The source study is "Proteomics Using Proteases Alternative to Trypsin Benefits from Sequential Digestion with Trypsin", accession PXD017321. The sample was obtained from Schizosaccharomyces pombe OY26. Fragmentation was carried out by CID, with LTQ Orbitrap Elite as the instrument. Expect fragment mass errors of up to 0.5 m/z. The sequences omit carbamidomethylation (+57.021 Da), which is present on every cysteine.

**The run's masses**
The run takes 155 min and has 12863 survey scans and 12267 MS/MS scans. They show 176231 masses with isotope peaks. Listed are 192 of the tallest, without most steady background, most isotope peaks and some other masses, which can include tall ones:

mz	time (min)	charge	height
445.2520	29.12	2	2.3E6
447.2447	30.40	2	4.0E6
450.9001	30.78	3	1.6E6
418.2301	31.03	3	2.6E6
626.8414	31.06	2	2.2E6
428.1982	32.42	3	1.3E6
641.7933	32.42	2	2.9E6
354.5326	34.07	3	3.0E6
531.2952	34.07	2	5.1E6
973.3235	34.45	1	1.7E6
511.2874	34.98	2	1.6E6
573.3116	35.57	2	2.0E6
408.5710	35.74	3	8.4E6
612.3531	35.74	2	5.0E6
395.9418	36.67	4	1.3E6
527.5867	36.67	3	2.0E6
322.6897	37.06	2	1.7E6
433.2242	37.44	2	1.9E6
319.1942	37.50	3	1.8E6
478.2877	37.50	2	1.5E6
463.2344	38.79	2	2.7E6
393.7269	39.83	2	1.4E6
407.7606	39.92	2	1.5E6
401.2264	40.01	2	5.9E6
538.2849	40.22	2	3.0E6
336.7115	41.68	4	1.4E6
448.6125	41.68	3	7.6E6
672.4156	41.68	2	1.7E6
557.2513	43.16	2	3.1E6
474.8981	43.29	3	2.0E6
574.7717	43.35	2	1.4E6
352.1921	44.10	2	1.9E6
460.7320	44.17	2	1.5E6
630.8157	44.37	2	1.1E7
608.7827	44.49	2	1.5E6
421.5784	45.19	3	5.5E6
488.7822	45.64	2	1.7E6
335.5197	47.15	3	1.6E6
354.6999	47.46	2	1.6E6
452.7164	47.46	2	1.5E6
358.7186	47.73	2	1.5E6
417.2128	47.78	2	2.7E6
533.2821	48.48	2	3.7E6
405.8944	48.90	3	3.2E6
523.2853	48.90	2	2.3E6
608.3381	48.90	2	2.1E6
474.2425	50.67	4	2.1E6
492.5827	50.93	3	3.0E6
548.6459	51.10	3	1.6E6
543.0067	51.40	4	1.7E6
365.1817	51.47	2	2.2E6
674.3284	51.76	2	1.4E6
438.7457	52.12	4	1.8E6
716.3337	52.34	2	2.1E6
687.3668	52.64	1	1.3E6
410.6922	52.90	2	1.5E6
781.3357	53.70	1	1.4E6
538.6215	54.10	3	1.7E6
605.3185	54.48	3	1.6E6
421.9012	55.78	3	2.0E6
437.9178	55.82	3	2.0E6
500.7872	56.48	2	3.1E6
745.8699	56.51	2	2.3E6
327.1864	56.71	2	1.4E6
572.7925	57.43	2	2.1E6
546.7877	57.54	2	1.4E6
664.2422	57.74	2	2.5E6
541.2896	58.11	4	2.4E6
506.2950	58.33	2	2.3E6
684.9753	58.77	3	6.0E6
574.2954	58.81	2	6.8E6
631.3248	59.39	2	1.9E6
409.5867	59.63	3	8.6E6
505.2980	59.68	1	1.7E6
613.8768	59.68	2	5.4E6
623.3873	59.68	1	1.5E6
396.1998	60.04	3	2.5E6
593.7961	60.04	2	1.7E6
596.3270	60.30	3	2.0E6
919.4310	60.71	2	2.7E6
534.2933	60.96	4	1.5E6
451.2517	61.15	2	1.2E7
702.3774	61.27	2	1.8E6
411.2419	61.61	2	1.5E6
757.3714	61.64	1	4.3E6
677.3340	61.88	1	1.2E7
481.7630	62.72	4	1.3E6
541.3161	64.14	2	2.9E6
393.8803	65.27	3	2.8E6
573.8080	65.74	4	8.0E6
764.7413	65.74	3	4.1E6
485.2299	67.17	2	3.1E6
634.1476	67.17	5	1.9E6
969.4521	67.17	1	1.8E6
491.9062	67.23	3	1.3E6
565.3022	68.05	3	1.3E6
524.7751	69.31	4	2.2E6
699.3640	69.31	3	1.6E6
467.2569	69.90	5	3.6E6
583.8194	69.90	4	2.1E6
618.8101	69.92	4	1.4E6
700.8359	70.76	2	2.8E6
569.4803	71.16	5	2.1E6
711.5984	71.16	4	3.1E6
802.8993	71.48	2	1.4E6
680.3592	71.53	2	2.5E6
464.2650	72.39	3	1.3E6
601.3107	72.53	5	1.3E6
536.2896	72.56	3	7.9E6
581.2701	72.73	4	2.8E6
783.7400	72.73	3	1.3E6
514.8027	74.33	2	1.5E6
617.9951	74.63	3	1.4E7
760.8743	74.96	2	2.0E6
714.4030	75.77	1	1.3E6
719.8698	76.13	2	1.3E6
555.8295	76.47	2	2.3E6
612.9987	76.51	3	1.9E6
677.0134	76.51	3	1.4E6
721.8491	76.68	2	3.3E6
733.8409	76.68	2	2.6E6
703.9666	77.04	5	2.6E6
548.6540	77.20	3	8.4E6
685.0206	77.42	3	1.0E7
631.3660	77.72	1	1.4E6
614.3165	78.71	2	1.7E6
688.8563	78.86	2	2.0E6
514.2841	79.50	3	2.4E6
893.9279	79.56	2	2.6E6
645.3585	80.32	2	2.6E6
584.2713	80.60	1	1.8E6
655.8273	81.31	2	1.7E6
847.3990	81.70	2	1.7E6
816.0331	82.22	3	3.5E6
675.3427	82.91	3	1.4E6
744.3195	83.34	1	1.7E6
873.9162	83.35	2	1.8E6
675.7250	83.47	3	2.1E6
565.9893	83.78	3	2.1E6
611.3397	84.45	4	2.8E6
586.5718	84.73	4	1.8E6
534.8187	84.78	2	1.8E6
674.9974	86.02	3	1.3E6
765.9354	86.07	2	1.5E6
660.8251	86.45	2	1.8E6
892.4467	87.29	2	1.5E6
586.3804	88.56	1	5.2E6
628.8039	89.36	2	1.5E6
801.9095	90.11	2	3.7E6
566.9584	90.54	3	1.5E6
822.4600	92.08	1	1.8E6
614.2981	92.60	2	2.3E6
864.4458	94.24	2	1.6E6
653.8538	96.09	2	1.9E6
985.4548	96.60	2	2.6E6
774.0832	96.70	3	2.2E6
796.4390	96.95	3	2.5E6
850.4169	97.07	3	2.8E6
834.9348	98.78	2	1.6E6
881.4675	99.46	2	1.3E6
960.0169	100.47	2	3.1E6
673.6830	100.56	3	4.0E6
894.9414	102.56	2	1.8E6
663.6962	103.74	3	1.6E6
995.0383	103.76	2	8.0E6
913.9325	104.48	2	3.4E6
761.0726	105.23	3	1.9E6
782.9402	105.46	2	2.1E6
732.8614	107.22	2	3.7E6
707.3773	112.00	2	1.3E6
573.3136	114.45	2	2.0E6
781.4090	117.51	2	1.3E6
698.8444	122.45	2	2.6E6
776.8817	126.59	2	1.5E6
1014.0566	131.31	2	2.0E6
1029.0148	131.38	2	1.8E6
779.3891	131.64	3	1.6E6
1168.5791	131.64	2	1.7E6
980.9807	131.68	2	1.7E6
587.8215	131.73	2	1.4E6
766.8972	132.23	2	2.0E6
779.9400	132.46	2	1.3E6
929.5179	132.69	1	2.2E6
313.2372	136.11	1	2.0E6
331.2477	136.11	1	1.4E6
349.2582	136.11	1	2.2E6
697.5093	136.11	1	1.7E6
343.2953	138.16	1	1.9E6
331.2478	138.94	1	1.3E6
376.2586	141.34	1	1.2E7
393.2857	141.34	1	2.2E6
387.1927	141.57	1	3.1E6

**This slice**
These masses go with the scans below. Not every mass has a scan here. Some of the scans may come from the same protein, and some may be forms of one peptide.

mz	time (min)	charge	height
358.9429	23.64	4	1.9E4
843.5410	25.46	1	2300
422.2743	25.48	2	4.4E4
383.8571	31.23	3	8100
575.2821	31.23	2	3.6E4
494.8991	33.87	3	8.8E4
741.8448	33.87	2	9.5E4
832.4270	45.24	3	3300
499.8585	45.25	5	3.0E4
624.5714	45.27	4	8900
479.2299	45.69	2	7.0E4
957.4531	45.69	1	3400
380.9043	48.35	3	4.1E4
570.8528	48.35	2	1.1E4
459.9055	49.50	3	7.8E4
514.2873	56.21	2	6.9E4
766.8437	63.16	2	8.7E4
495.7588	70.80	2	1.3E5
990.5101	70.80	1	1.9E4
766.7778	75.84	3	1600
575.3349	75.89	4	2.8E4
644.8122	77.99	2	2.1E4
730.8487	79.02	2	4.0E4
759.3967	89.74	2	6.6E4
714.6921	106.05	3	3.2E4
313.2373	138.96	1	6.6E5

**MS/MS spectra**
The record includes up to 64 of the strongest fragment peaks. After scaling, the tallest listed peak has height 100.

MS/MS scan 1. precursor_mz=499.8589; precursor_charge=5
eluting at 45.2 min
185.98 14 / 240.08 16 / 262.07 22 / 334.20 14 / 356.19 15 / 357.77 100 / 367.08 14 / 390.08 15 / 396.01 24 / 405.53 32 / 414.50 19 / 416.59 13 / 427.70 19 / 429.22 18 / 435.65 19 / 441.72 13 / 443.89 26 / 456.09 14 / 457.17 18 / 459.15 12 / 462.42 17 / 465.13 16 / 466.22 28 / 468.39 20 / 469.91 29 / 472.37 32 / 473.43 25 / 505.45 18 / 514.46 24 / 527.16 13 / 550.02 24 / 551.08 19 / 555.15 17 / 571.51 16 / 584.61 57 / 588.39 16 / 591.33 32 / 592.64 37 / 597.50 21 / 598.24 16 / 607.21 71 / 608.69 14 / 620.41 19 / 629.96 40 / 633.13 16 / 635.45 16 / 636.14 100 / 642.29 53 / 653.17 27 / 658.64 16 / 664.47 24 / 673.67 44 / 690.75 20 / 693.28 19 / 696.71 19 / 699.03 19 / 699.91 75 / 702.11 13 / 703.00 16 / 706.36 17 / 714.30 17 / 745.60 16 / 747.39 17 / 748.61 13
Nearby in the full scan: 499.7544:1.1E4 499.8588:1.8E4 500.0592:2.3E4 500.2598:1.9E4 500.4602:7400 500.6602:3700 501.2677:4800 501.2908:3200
Fragment ions:
* 262.07 = y2
* 356.19 = b4
* 405.53 = b13^3+
* 457.17 = b5
* 550.02 = b12^2+
* 591.33 = y5
* 607.21 = b13^2+
* 642.29 = b7
* 673.67 = b20^3+
* 693.28 = b15^2+
* 706.36 = y6
Match: AGKVTGKGKTAVDDGKFEDLSEKD
Confidence in the match: 0.99
Protein: mRNA export factor elf1 (elf1, O14134)

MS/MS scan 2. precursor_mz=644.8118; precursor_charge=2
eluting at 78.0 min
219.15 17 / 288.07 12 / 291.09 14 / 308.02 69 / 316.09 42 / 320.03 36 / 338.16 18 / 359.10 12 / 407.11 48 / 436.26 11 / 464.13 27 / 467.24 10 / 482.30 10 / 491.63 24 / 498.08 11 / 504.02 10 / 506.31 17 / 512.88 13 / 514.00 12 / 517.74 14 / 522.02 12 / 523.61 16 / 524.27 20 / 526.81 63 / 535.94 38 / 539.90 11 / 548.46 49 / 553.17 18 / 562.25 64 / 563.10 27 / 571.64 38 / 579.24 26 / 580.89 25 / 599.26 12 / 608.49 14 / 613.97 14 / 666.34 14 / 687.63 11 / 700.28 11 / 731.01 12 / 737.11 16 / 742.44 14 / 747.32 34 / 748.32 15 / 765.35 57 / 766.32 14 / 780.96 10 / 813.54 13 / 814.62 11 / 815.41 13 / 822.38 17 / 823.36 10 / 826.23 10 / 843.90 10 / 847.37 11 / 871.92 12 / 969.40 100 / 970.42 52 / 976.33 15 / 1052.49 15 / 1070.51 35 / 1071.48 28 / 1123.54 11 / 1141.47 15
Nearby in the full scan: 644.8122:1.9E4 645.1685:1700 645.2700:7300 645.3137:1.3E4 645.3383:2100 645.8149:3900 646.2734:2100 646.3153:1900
Fragment ions:
* 219.15 = y2
* 320.03 = y3
* 467.24 = y4
* 524.27 = y5
* 535.94 = b11^2+
* 579.24 = b6
* 666.34 = b7
* 747.32 = b8-H2O
* 748.32 = b8-H2O M+1
* 765.35 = b8
* 766.32 = b8 M+1
* 822.38 = b9
* 823.36 = b9 M+1
* 847.37 = y8
* 969.40 = b10
* 970.42 = b10 M+1
* 1052.49 = b11-H2O
* 1070.51 = b11
* 1071.48 = b11 M+1
* 1123.54 = b12-H2O
* 1141.47 = b12
Match: AADALHSVGFTAE
Confidence in the match: 0.99
Protein: mRNA export factor elf1 (elf1, O14134)

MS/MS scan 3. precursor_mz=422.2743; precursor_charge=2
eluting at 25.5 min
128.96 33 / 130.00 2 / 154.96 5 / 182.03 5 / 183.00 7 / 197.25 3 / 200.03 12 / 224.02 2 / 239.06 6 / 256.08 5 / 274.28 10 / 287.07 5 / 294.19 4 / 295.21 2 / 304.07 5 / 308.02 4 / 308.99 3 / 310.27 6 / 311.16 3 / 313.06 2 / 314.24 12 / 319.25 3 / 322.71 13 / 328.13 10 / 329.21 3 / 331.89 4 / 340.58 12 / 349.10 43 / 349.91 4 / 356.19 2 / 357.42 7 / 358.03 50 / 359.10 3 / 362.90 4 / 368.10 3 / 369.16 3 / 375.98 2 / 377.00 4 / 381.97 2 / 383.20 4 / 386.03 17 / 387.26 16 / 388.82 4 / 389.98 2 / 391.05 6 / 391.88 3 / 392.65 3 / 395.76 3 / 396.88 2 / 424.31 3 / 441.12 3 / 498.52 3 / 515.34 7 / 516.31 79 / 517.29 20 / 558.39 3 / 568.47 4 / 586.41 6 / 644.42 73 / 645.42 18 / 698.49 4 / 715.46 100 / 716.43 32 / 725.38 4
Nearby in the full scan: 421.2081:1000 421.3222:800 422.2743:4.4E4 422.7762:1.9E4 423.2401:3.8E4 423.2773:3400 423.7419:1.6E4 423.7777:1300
Fragment ions:
* 182.03 = b2-H2O
* 183.00 = b2-NH3
* 200.03 = b2
* 287.07 = y2-NH3
* 304.07 = y2
* 310.27 = b3-H2O
* 322.71 = y5^2+
* 328.13 = b3
* 349.10 = b6^2+ or y6-H2O^2+
* 358.03 = y6^2+
* 386.03 = y3-NH3
* 424.31 = b4-NH3
* 516.31 = y4
* 517.29 = y4 M+1
* 644.42 = y5
* 645.42 = y5 M+1
* 715.46 = y6
* 716.43 = y6 M+1
Match: KAKIVRE
Confidence in the match: 0.99
Protein: V-type proton ATPase subunit E (vma4, O13687)

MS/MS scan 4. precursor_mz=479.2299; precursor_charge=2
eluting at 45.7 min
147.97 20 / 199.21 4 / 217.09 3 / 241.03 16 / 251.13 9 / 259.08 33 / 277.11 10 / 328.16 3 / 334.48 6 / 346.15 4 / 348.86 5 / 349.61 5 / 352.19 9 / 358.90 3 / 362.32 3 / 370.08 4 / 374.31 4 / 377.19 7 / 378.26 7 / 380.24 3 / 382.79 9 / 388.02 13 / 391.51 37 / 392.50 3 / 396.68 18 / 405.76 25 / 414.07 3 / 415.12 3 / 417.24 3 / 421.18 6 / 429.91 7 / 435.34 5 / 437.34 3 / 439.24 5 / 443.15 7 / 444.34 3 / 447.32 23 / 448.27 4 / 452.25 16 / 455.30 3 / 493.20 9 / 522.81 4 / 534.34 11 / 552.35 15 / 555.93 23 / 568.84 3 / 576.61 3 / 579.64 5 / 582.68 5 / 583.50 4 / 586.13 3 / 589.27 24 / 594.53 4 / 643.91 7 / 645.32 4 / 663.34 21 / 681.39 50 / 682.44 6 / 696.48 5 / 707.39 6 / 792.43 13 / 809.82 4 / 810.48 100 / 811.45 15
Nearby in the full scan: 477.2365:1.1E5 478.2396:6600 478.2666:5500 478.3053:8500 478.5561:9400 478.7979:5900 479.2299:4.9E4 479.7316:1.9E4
Fragment ions:
* 147.97 = y1
* 251.13 = b2
* 259.08 = y2-H2O
* 277.11 = y2
* 352.19 = b3
* 405.76 = b7^2+
* 447.32 = b4-H2O
* 448.27 = b4-H2O M+1
* 493.20 = y4
* 534.34 = b5-H2O
* 552.35 = b5
* 663.34 = b6-H2O
* 681.39 = b6
* 682.44 = b6 M+1
* 707.39 = y6
* 792.43 = b7-H2O
* 810.48 = b7
* 811.45 = b7 M+1
Match: IHTLSEEE
Confidence in the match: 0.99
Protein: V-type proton ATPase subunit E (vma4, O13687)

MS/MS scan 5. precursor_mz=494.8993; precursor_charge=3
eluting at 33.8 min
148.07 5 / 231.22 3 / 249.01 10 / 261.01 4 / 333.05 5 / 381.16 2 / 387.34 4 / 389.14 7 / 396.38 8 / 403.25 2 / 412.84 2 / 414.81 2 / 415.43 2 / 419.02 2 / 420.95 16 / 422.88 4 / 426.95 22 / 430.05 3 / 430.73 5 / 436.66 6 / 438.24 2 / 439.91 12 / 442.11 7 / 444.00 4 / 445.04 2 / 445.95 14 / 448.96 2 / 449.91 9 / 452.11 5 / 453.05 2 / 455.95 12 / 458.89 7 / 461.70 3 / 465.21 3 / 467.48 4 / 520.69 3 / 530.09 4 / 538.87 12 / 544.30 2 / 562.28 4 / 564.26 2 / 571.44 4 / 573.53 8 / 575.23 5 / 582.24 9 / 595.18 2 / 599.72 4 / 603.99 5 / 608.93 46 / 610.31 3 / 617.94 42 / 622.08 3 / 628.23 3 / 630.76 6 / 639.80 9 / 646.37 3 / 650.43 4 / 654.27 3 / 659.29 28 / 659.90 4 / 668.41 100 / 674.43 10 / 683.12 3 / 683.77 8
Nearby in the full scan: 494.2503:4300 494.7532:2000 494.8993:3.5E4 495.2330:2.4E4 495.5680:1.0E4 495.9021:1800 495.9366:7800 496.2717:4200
Fragment ions:
* 148.07 = y1
* 249.01 = y2
* 396.38 = b7^2+
* 445.95 = b8^2+
* 538.87 = b10^2+
* 562.28 = b5
* 582.24 = b11^2+
* 608.93 = b12-H2O^2+
* 617.94 = b12^2+
* 639.80 = y12-H2O^2+
* 659.29 = b13-H2O^2+
* 668.41 = b13^2+
Match: VSHTHTQVADSATE
Confidence in the match: 0.99
Protein: Zinc homeostasis factor 1 (zhf1, O13918)

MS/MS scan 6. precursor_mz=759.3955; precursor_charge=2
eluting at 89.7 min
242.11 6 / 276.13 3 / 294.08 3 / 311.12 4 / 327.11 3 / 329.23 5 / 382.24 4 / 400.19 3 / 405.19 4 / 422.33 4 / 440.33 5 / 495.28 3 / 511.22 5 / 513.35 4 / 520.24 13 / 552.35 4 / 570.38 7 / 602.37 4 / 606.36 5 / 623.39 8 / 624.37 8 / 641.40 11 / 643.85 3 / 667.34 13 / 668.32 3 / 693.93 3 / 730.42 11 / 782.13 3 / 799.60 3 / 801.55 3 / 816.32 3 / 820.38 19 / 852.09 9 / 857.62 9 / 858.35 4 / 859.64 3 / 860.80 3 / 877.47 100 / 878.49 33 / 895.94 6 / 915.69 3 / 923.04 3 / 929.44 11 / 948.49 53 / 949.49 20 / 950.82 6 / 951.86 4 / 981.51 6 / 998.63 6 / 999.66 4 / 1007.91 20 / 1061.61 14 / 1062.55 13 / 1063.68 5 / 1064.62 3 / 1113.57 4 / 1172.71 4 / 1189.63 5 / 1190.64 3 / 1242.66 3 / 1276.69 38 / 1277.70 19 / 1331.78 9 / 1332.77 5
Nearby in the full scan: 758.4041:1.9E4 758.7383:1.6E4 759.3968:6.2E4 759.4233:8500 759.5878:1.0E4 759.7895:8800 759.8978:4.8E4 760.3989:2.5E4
Fragment ions:
* 242.11 = b2
* 276.13 = y2
* 311.12 = b3-H2O
* 329.23 = b3
* 405.19 = y3
* 440.33 = b4-NH3
* 520.24 = y4
* 552.35 = b5-H2O
* 570.38 = b5
* 623.39 = b6-H2O
* 641.40 = b6
* 667.34 = y5
* 668.32 = y5 M+1
* 877.47 = y7
* 878.49 = y7 M+1
* 948.49 = y8
* 949.49 = y8 M+1
* 981.51 = b9-NH3
* 998.63 = b9
* 999.66 = b9 M+1
* 1061.61 = y9
* 1113.57 = b10
* 1172.71 = y10-NH3
* 1189.63 = y10
* 1190.64 = y10 M+1
* 1242.66 = b11
* 1276.69 = y11
* 1277.70 = y11 M+1
Match: LQSQLAPLFDEKE
Confidence in the match: 0.99
Protein: Glucose-6-phosphate 1-dehydrogenase (zwf1, O00091)

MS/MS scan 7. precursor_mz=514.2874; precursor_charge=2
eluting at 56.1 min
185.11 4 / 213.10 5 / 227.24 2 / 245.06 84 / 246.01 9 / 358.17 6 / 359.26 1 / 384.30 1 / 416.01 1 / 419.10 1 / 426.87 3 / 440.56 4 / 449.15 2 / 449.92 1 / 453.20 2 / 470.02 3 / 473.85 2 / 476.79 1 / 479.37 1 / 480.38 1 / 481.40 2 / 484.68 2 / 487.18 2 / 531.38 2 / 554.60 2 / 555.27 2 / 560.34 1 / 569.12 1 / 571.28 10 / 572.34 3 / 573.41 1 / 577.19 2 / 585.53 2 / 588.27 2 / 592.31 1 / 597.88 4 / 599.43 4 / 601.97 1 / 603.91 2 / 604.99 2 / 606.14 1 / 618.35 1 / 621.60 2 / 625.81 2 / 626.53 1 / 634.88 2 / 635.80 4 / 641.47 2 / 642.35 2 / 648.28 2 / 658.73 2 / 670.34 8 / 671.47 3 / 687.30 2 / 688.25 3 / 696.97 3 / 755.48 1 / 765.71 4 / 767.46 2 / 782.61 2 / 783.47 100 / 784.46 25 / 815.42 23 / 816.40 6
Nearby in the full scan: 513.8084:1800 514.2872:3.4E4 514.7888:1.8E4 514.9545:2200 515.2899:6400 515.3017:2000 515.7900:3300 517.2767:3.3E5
Fragment ions:
* 185.11 = a2
* 213.10 = b2
* 245.06 = y2
* 358.17 = y3
* 359.26 = y3 M+1
* 571.28 = a5
* 599.43 = b5
* 670.34 = b6
* 671.47 = b6 M+1
* 783.47 = b7
* 784.46 = b7 M+1
* 815.42 = y7
* 816.40 = y7 M+1
Match: IVKEEALPE
Confidence in the match: 0.99
Protein: V-type proton ATPase subunit E (vma4, O13687)

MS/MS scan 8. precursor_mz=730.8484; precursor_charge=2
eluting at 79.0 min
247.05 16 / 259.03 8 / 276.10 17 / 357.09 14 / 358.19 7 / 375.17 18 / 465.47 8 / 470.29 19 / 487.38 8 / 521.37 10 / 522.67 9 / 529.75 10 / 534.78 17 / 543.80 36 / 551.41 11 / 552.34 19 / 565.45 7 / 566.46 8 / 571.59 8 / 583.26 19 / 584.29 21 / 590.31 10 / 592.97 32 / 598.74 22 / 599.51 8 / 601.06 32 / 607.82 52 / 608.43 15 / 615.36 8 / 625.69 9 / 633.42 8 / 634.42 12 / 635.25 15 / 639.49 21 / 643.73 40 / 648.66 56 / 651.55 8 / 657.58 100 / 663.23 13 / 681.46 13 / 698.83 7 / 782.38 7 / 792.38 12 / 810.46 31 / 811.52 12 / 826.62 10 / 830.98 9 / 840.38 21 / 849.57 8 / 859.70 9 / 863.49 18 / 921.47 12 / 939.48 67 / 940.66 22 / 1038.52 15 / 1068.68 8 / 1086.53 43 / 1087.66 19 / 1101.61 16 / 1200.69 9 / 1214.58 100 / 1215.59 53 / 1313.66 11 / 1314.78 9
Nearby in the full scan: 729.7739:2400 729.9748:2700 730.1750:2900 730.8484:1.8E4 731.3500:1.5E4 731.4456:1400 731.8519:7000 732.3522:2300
Compared with scan 4, this peptide measures about 503.24 Da heavier. Recurring here: that scan's b5, b6 and b7. Shifted by that mass, divided by the ion's charge: scan 4's b7^2+ to 657.58 (b11^2+ here).
Fragment ions:
* 247.05 = y2
* 375.17 = y3
* 470.29 = b8^2+
* 543.80 = b9^2+
* 552.34 = b5
* 607.82 = b10^2+
* 633.42 = y5-H2O
* 657.58 = b11^2+
* 681.46 = b6
* 782.38 = a7
* 792.38 = b7-H2O
* 810.46 = b7
* 811.52 = b7 M+1
* 921.47 = b8-H2O
* 939.48 = b8
* 940.66 = b8 M+1
* 1068.68 = b9-H2O
* 1086.53 = b9
* 1087.66 = b9 M+1
* 1214.58 = b10
* 1215.59 = b10 M+1
* 1313.66 = b11
* 1314.78 = b11 M+1
Match: IHTLSEEEFQVE
Confidence in the match: 0.99
Protein: V-type proton ATPase subunit E (vma4, O13687)

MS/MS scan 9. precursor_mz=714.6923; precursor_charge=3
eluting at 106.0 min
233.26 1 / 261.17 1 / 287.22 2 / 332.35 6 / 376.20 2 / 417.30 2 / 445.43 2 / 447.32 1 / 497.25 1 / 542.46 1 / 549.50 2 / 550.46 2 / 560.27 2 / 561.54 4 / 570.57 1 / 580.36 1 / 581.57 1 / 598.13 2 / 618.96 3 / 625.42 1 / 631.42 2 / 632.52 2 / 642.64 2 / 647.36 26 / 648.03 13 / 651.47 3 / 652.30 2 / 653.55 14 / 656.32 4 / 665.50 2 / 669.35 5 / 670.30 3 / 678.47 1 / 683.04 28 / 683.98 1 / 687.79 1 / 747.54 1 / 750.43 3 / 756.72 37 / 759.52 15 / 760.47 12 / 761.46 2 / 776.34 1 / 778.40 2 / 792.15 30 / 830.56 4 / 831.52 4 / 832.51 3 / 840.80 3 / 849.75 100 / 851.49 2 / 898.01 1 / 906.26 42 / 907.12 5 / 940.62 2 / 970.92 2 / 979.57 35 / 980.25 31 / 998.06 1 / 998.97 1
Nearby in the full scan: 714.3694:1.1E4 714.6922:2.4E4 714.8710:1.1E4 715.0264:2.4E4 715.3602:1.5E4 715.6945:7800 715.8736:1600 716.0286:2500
Fragment ions:
* 332.35 = b3
* 376.20 = y3
* 560.27 = b5
* 561.54 = y9^2+
* 631.42 = b6
* 647.36 = y11^2+
* 653.55 = y17^3+
* 683.04 = y12^2+
* 750.43 = y6
* 756.72 = y13^2+
* 778.40 = b7
* 792.15 = y14^2+
* 831.52 = b8-H2O
* 832.51 = b8-H2O M+1
* 849.75 = y15^2+
* 906.26 = y16^2+
* 979.57 = y17^2+
Match: ALFLDAFAGDQSRFARIDE
Confidence in the match: 0.99
Protein: Glucose-6-phosphate 1-dehydrogenase (zwf1, O00091)

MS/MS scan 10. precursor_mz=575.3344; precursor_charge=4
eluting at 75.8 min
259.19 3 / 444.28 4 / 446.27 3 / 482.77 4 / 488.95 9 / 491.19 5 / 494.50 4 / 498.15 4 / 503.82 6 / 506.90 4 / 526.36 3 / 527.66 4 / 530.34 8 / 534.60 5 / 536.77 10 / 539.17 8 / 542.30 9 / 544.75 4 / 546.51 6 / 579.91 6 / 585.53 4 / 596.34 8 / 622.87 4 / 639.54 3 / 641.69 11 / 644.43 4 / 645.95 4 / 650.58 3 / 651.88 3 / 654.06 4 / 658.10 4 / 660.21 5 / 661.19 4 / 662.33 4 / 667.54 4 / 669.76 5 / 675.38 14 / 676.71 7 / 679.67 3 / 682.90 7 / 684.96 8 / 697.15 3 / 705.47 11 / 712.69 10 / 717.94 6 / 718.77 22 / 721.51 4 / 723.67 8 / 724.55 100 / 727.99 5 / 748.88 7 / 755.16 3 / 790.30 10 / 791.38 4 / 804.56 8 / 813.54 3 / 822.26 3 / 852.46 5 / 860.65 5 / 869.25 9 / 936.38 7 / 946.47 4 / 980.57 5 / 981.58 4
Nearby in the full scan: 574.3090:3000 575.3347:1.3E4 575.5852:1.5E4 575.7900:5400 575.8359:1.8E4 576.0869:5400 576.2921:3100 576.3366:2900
Fragment ions:
* 526.36 = b5
* 542.30 = b15^3+
* 639.54 = b6
* 675.38 = y6
* 705.47 = b13^2+ or y19^3+
* 724.55 = y13^2+
* 790.30 = y7
* 791.38 = y7 M+1
* 869.25 = b16^2+
* 946.47 = y9
* 980.57 = b9
* 981.58 = b9 M+1
Match: KGIARLVIEKPFGVDLKSAQE
Confidence in the match: 0.99
Protein: Glucose-6-phosphate 1-dehydrogenase (zwf1, O00091)

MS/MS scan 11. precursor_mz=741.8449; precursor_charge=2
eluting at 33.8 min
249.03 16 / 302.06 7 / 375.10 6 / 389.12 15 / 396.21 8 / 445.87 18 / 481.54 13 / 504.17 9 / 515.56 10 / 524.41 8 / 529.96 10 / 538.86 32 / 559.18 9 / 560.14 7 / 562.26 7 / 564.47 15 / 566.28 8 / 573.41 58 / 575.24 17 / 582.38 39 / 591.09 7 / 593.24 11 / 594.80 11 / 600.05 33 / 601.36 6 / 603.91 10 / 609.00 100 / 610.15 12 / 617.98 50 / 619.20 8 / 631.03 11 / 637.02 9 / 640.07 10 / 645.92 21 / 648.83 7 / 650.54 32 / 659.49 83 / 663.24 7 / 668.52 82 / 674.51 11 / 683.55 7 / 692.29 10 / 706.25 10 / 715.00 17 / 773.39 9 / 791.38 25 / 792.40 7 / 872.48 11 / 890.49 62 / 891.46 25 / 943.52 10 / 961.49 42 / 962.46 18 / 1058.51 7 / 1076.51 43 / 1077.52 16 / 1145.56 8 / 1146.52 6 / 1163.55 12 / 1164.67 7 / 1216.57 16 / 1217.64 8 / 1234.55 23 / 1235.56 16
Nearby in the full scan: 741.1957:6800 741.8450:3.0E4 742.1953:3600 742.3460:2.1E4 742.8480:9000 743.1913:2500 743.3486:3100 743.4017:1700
Same neutral mass as scan 5, in a different charge state and at about the same time. Shared peaks include scan 5's b5, b7^2+, b8^2+, b10^2+, b11^2+, b12^2+, b13^2+ and y2.
Fragment ions:
* 249.03 = y2
* 302.06 = y3-H2O
* 389.12 = y4-H2O
* 396.21 = b7^2+
* 445.87 = b8^2+
* 504.17 = y5-H2O
* 529.96 = y10^2+ or b10-H2O^2+
* 538.86 = b10^2+
* 562.26 = b5
* 575.24 = y6-H2O
* 582.38 = b11^2+
* 593.24 = y6
* 617.98 = b12^2+
* 648.83 = y12^2+
* 663.24 = b6
* 668.52 = b13^2+
* 692.29 = y7
* 773.39 = b7-H2O
* 791.38 = b7
* 792.40 = b7 M+1
* 872.48 = b8-H2O
* 890.49 = b8
* 891.46 = b8 M+1
* 943.52 = b9-H2O
* 961.49 = b9
* 962.46 = b9 M+1
* 1076.51 = b10
* 1077.52 = b10 M+1
* 1145.56 = b11-H2O
* 1163.55 = b11
* 1164.67 = b11 M+1
* 1216.57 = b12-H2O
* 1217.64 = b12-H2O M+1
* 1234.55 = b12
* 1235.56 = b12 M+1
Match: VSHTHTQVADSATE
Confidence in the match: 0.99
Protein: Zinc homeostasis factor 1 (zhf1, O13918)

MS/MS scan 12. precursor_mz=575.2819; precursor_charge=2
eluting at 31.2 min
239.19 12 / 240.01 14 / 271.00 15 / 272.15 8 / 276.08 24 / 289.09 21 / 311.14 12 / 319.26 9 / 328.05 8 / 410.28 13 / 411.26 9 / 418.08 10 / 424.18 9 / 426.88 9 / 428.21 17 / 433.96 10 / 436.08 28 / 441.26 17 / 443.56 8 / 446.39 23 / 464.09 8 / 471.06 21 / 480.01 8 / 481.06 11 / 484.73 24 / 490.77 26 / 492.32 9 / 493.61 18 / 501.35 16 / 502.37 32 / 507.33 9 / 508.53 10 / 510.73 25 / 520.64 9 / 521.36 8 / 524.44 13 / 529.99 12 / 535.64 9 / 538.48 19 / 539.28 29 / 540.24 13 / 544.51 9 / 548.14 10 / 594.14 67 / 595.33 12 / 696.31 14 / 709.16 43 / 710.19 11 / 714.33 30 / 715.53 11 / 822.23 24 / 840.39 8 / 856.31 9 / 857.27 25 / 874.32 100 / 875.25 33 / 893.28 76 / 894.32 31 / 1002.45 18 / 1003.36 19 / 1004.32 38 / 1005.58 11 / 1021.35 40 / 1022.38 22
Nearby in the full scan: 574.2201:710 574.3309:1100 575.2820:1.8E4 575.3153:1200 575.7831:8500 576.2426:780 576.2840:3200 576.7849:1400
Fragment ions:
* 240.01 = b2-NH3
* 276.08 = y2
* 311.14 = b3-NH3
* 328.05 = b3
* 418.08 = y3-H2O
* 424.18 = b4-NH3
* 436.08 = y3
* 441.26 = b4
* 594.14 = y5
* 595.33 = y5 M+1
* 696.31 = b7-H2O
* 709.16 = y6
* 710.19 = y6 M+1
* 714.33 = b7
* 715.53 = b7 M+1
* 822.23 = y7
* 856.31 = b8-H2O
* 857.27 = b8-NH3
* 874.32 = b8
* 875.25 = b8 M+1
* 893.28 = y8
* 894.32 = y8 M+1
* 1002.45 = b9
* 1003.36 = y9-H2O
* 1004.32 = y9-NH3
* 1021.35 = y9
* 1022.38 = y9 M+1
Match: KQALDSACKE
Confidence in the match: 0.99
Protein: mRNA export factor elf1 (elf1, O14134)

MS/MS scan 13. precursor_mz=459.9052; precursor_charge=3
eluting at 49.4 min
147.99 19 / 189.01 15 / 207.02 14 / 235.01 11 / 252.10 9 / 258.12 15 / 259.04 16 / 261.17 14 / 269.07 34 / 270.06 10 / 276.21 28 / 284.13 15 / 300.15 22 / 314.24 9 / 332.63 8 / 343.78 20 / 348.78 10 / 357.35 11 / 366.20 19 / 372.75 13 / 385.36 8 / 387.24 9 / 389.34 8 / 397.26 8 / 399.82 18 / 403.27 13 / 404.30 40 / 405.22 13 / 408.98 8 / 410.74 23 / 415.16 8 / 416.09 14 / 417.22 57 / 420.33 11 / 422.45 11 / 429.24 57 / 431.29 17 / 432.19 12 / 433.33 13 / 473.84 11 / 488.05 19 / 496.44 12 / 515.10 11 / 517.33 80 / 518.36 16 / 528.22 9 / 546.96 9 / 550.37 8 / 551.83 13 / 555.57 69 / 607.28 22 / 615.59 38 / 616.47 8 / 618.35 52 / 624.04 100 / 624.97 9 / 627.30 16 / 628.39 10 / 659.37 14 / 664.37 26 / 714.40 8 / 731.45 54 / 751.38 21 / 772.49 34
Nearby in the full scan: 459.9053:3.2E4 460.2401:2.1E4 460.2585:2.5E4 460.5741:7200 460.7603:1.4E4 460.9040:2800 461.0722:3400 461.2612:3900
Fragment ions:
* 147.99 = y1
* 258.12 = y2-H2O
* 269.07 = b2
* 276.21 = y2
* 314.24 = b5^2+
* 332.63 = y5^2+
* 387.24 = y3-NH3
* 397.26 = b3
* 404.30 = y3
* 405.22 = y3 M+1
* 431.29 = b7^2+
* 488.05 = b8^2+
* 517.33 = y4
* 518.36 = y4 M+1
* 528.22 = b4
* 551.83 = b9^2+
* 555.57 = y9^2+
* 624.04 = y10^2+
* 627.30 = b5
* 664.37 = y5
* 714.40 = b6
* 751.38 = y6
Match: MHKMVSFIKQE
Confidence in the match: 0.99
Protein: V-type proton ATPase subunit E (vma4, O13687)

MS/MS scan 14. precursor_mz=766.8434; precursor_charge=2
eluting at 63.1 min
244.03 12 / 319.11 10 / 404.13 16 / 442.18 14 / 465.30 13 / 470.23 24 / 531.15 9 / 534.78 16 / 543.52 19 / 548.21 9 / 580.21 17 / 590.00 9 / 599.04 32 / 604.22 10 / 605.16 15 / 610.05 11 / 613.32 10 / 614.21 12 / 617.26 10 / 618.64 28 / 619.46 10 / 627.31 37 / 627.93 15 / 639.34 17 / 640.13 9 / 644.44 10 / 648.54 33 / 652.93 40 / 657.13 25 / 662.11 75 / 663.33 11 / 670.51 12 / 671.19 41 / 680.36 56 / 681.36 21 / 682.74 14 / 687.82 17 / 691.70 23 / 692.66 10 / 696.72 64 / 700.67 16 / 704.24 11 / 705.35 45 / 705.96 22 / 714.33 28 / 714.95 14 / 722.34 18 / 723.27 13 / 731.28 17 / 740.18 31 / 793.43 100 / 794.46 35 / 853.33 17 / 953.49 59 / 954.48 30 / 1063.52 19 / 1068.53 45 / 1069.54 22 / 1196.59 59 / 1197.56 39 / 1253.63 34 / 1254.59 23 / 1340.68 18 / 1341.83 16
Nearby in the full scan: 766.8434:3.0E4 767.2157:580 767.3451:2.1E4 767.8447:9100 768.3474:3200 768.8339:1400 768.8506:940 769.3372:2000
Fragment ions:
* 319.11 = y4-H2O
* 442.18 = a4
* 465.30 = y5
* 470.23 = b4
* 534.78 = b9^2+
* 580.21 = y6
* 599.04 = b10^2+
* 627.31 = b11^2+
* 680.36 = b6
* 681.36 = b6 M+1
* 714.33 = b13^2+
* 740.18 = y7
* 793.43 = b7
* 794.46 = b7 M+1
* 853.33 = y8
* 953.49 = b8
* 954.48 = b8 M+1
* 1063.52 = y10
* 1068.53 = b9
* 1069.54 = b9 M+1
* 1196.59 = b10
* 1197.56 = b10 M+1
* 1253.63 = b11
* 1254.59 = b11 M+1
* 1340.68 = b12
* 1341.83 = b12 M+1
Match: FANHPLLCDQGSSS
Confidence in the match: 0.99
Protein: Zinc homeostasis factor 1 (zhf1, O13918)

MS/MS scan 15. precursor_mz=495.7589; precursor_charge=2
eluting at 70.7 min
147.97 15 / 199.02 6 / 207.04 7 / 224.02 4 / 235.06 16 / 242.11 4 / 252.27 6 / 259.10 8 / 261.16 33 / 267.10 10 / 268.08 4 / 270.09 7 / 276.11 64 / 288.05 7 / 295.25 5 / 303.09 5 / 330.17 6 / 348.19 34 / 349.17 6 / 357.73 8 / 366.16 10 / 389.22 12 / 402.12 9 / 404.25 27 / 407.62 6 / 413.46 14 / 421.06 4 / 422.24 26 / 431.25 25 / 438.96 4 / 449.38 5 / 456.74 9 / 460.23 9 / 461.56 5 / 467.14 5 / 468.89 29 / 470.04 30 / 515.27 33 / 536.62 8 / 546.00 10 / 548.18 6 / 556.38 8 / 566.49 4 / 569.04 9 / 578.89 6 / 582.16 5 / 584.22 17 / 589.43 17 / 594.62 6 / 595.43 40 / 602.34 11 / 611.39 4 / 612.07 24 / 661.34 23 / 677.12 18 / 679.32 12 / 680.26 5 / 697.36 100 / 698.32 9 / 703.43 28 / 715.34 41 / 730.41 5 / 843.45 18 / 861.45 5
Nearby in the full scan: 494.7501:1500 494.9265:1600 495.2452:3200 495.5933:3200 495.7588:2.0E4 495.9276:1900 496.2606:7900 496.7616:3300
Fragment ions:
* 147.97 = y1
* 199.02 = b2-H2O
* 259.10 = y2-NH3
* 270.09 = b3-H2O
* 276.11 = y2
* 288.05 = b3
* 295.25 = y5^2+
* 389.22 = y3
* 402.12 = b4
* 422.24 = b8^2+ or y8-H2O^2+
* 431.25 = y8^2+
* 515.27 = b5
* 584.22 = b6-H2O
* 589.43 = y5
* 602.34 = b6
* 697.36 = b7-H2O
* 703.43 = y6
* 715.34 = b7
* 843.45 = b8
* 861.45 = y8
Match: [Acetyl]-SSANLSIKE
Confidence in the match: 0.99
Protein: Glucose-6-phosphate 1-dehydrogenase (zwf1, O00091)

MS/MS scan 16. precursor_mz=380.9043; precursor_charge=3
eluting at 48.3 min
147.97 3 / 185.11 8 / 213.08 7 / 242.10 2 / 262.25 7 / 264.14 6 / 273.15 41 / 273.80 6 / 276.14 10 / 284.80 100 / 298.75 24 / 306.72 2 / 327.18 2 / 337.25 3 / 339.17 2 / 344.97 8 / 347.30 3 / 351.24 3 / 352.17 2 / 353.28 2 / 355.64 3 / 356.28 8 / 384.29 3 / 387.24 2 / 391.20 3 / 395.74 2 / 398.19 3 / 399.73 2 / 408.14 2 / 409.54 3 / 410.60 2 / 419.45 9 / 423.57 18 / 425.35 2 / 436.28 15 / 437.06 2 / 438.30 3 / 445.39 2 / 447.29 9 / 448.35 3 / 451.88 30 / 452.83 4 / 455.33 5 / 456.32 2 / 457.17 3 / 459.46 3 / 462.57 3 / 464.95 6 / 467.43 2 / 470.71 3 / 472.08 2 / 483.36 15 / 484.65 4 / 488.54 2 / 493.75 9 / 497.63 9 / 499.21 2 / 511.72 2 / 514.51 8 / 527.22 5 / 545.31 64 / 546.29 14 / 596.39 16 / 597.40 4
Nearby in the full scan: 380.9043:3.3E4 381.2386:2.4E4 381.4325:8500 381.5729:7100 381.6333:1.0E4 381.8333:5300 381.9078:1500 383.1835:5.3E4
Fragment ions:
* 147.97 = y1
* 213.08 = b2
* 273.15 = y5^2+
* 298.75 = b6^2+
* 356.28 = y7-H2O^2+
* 447.29 = b9^2+
* 483.36 = b5
* 497.63 = b10^2+
* 514.51 = y10^2+
* 545.31 = y5
* 546.29 = y5 M+1
* 596.39 = b6
* 597.40 = b6 M+1
Match: IVKAAIPKATE
Confidence in the match: 0.99
Protein: V-type proton ATPase subunit E (vma4, O13687)

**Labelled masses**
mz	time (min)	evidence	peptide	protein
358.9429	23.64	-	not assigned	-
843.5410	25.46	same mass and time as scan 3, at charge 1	KAKIVRE	vma4
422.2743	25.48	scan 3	KAKIVRE	vma4
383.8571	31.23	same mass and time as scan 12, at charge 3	KQALDSACKE	elf1
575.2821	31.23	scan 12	KQALDSACKE	elf1
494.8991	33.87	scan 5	VSHTHTQVADSATE	zhf1
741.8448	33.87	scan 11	VSHTHTQVADSATE	zhf1
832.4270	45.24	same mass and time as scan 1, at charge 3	AGKVTGKGKTAVDDGKFEDLSEKD	elf1
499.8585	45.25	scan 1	AGKVTGKGKTAVDDGKFEDLSEKD	elf1
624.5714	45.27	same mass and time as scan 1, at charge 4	AGKVTGKGKTAVDDGKFEDLSEKD	elf1
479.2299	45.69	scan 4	IHTLSEEE	vma4
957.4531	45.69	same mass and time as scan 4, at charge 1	IHTLSEEE	vma4
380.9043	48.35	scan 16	IVKAAIPKATE	vma4
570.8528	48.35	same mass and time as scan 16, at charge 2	IVKAAIPKATE	vma4
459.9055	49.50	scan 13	MHKMVSFIKQE	vma4
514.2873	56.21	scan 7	IVKEEALPE	vma4
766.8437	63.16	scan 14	FANHPLLCDQGSSS	zhf1
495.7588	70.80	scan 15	[Acetyl]-SSANLSIKE	zwf1
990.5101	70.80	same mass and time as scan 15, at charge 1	[Acetyl]-SSANLSIKE	zwf1
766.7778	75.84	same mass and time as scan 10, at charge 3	KGIARLVIEKPFGVDLKSAQE	zwf1
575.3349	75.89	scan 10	KGIARLVIEKPFGVDLKSAQE	zwf1
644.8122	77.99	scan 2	AADALHSVGFTAE	elf1
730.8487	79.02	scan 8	IHTLSEEEFQVE	vma4
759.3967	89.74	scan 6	LQSQLAPLFDEKE	zwf1
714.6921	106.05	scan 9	ALFLDAFAGDQSRFARIDE	zwf1
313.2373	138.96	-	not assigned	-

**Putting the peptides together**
- Scans 1, 2 and 12: 3 peptides of mRNA export factor elf1 (elf1, O14134). These scans cover residues 343-352, 542-554 and 982-1005 of its 1057 residues.
- Scans 3, 4, 7, 8, 13 and 16: 6 peptides of V-type proton ATPase subunit E (vma4, O13687). These scans cover residues 12-22, 30-48, 143-153 and 203-211 of its 227 residues.
- Scans 5, 11 and 14: 2 peptides of Zinc homeostasis factor 1 (zhf1, O13918). These scans cover residues 176-189 and 374-387 of its 387 residues.
- Scans 6, 9, 10 and 15: 4 peptides of Glucose-6-phosphate 1-dehydrogenase (zwf1, O00091). These scans cover residues 2-10, 146-179 and 419-437 of its 500 residues.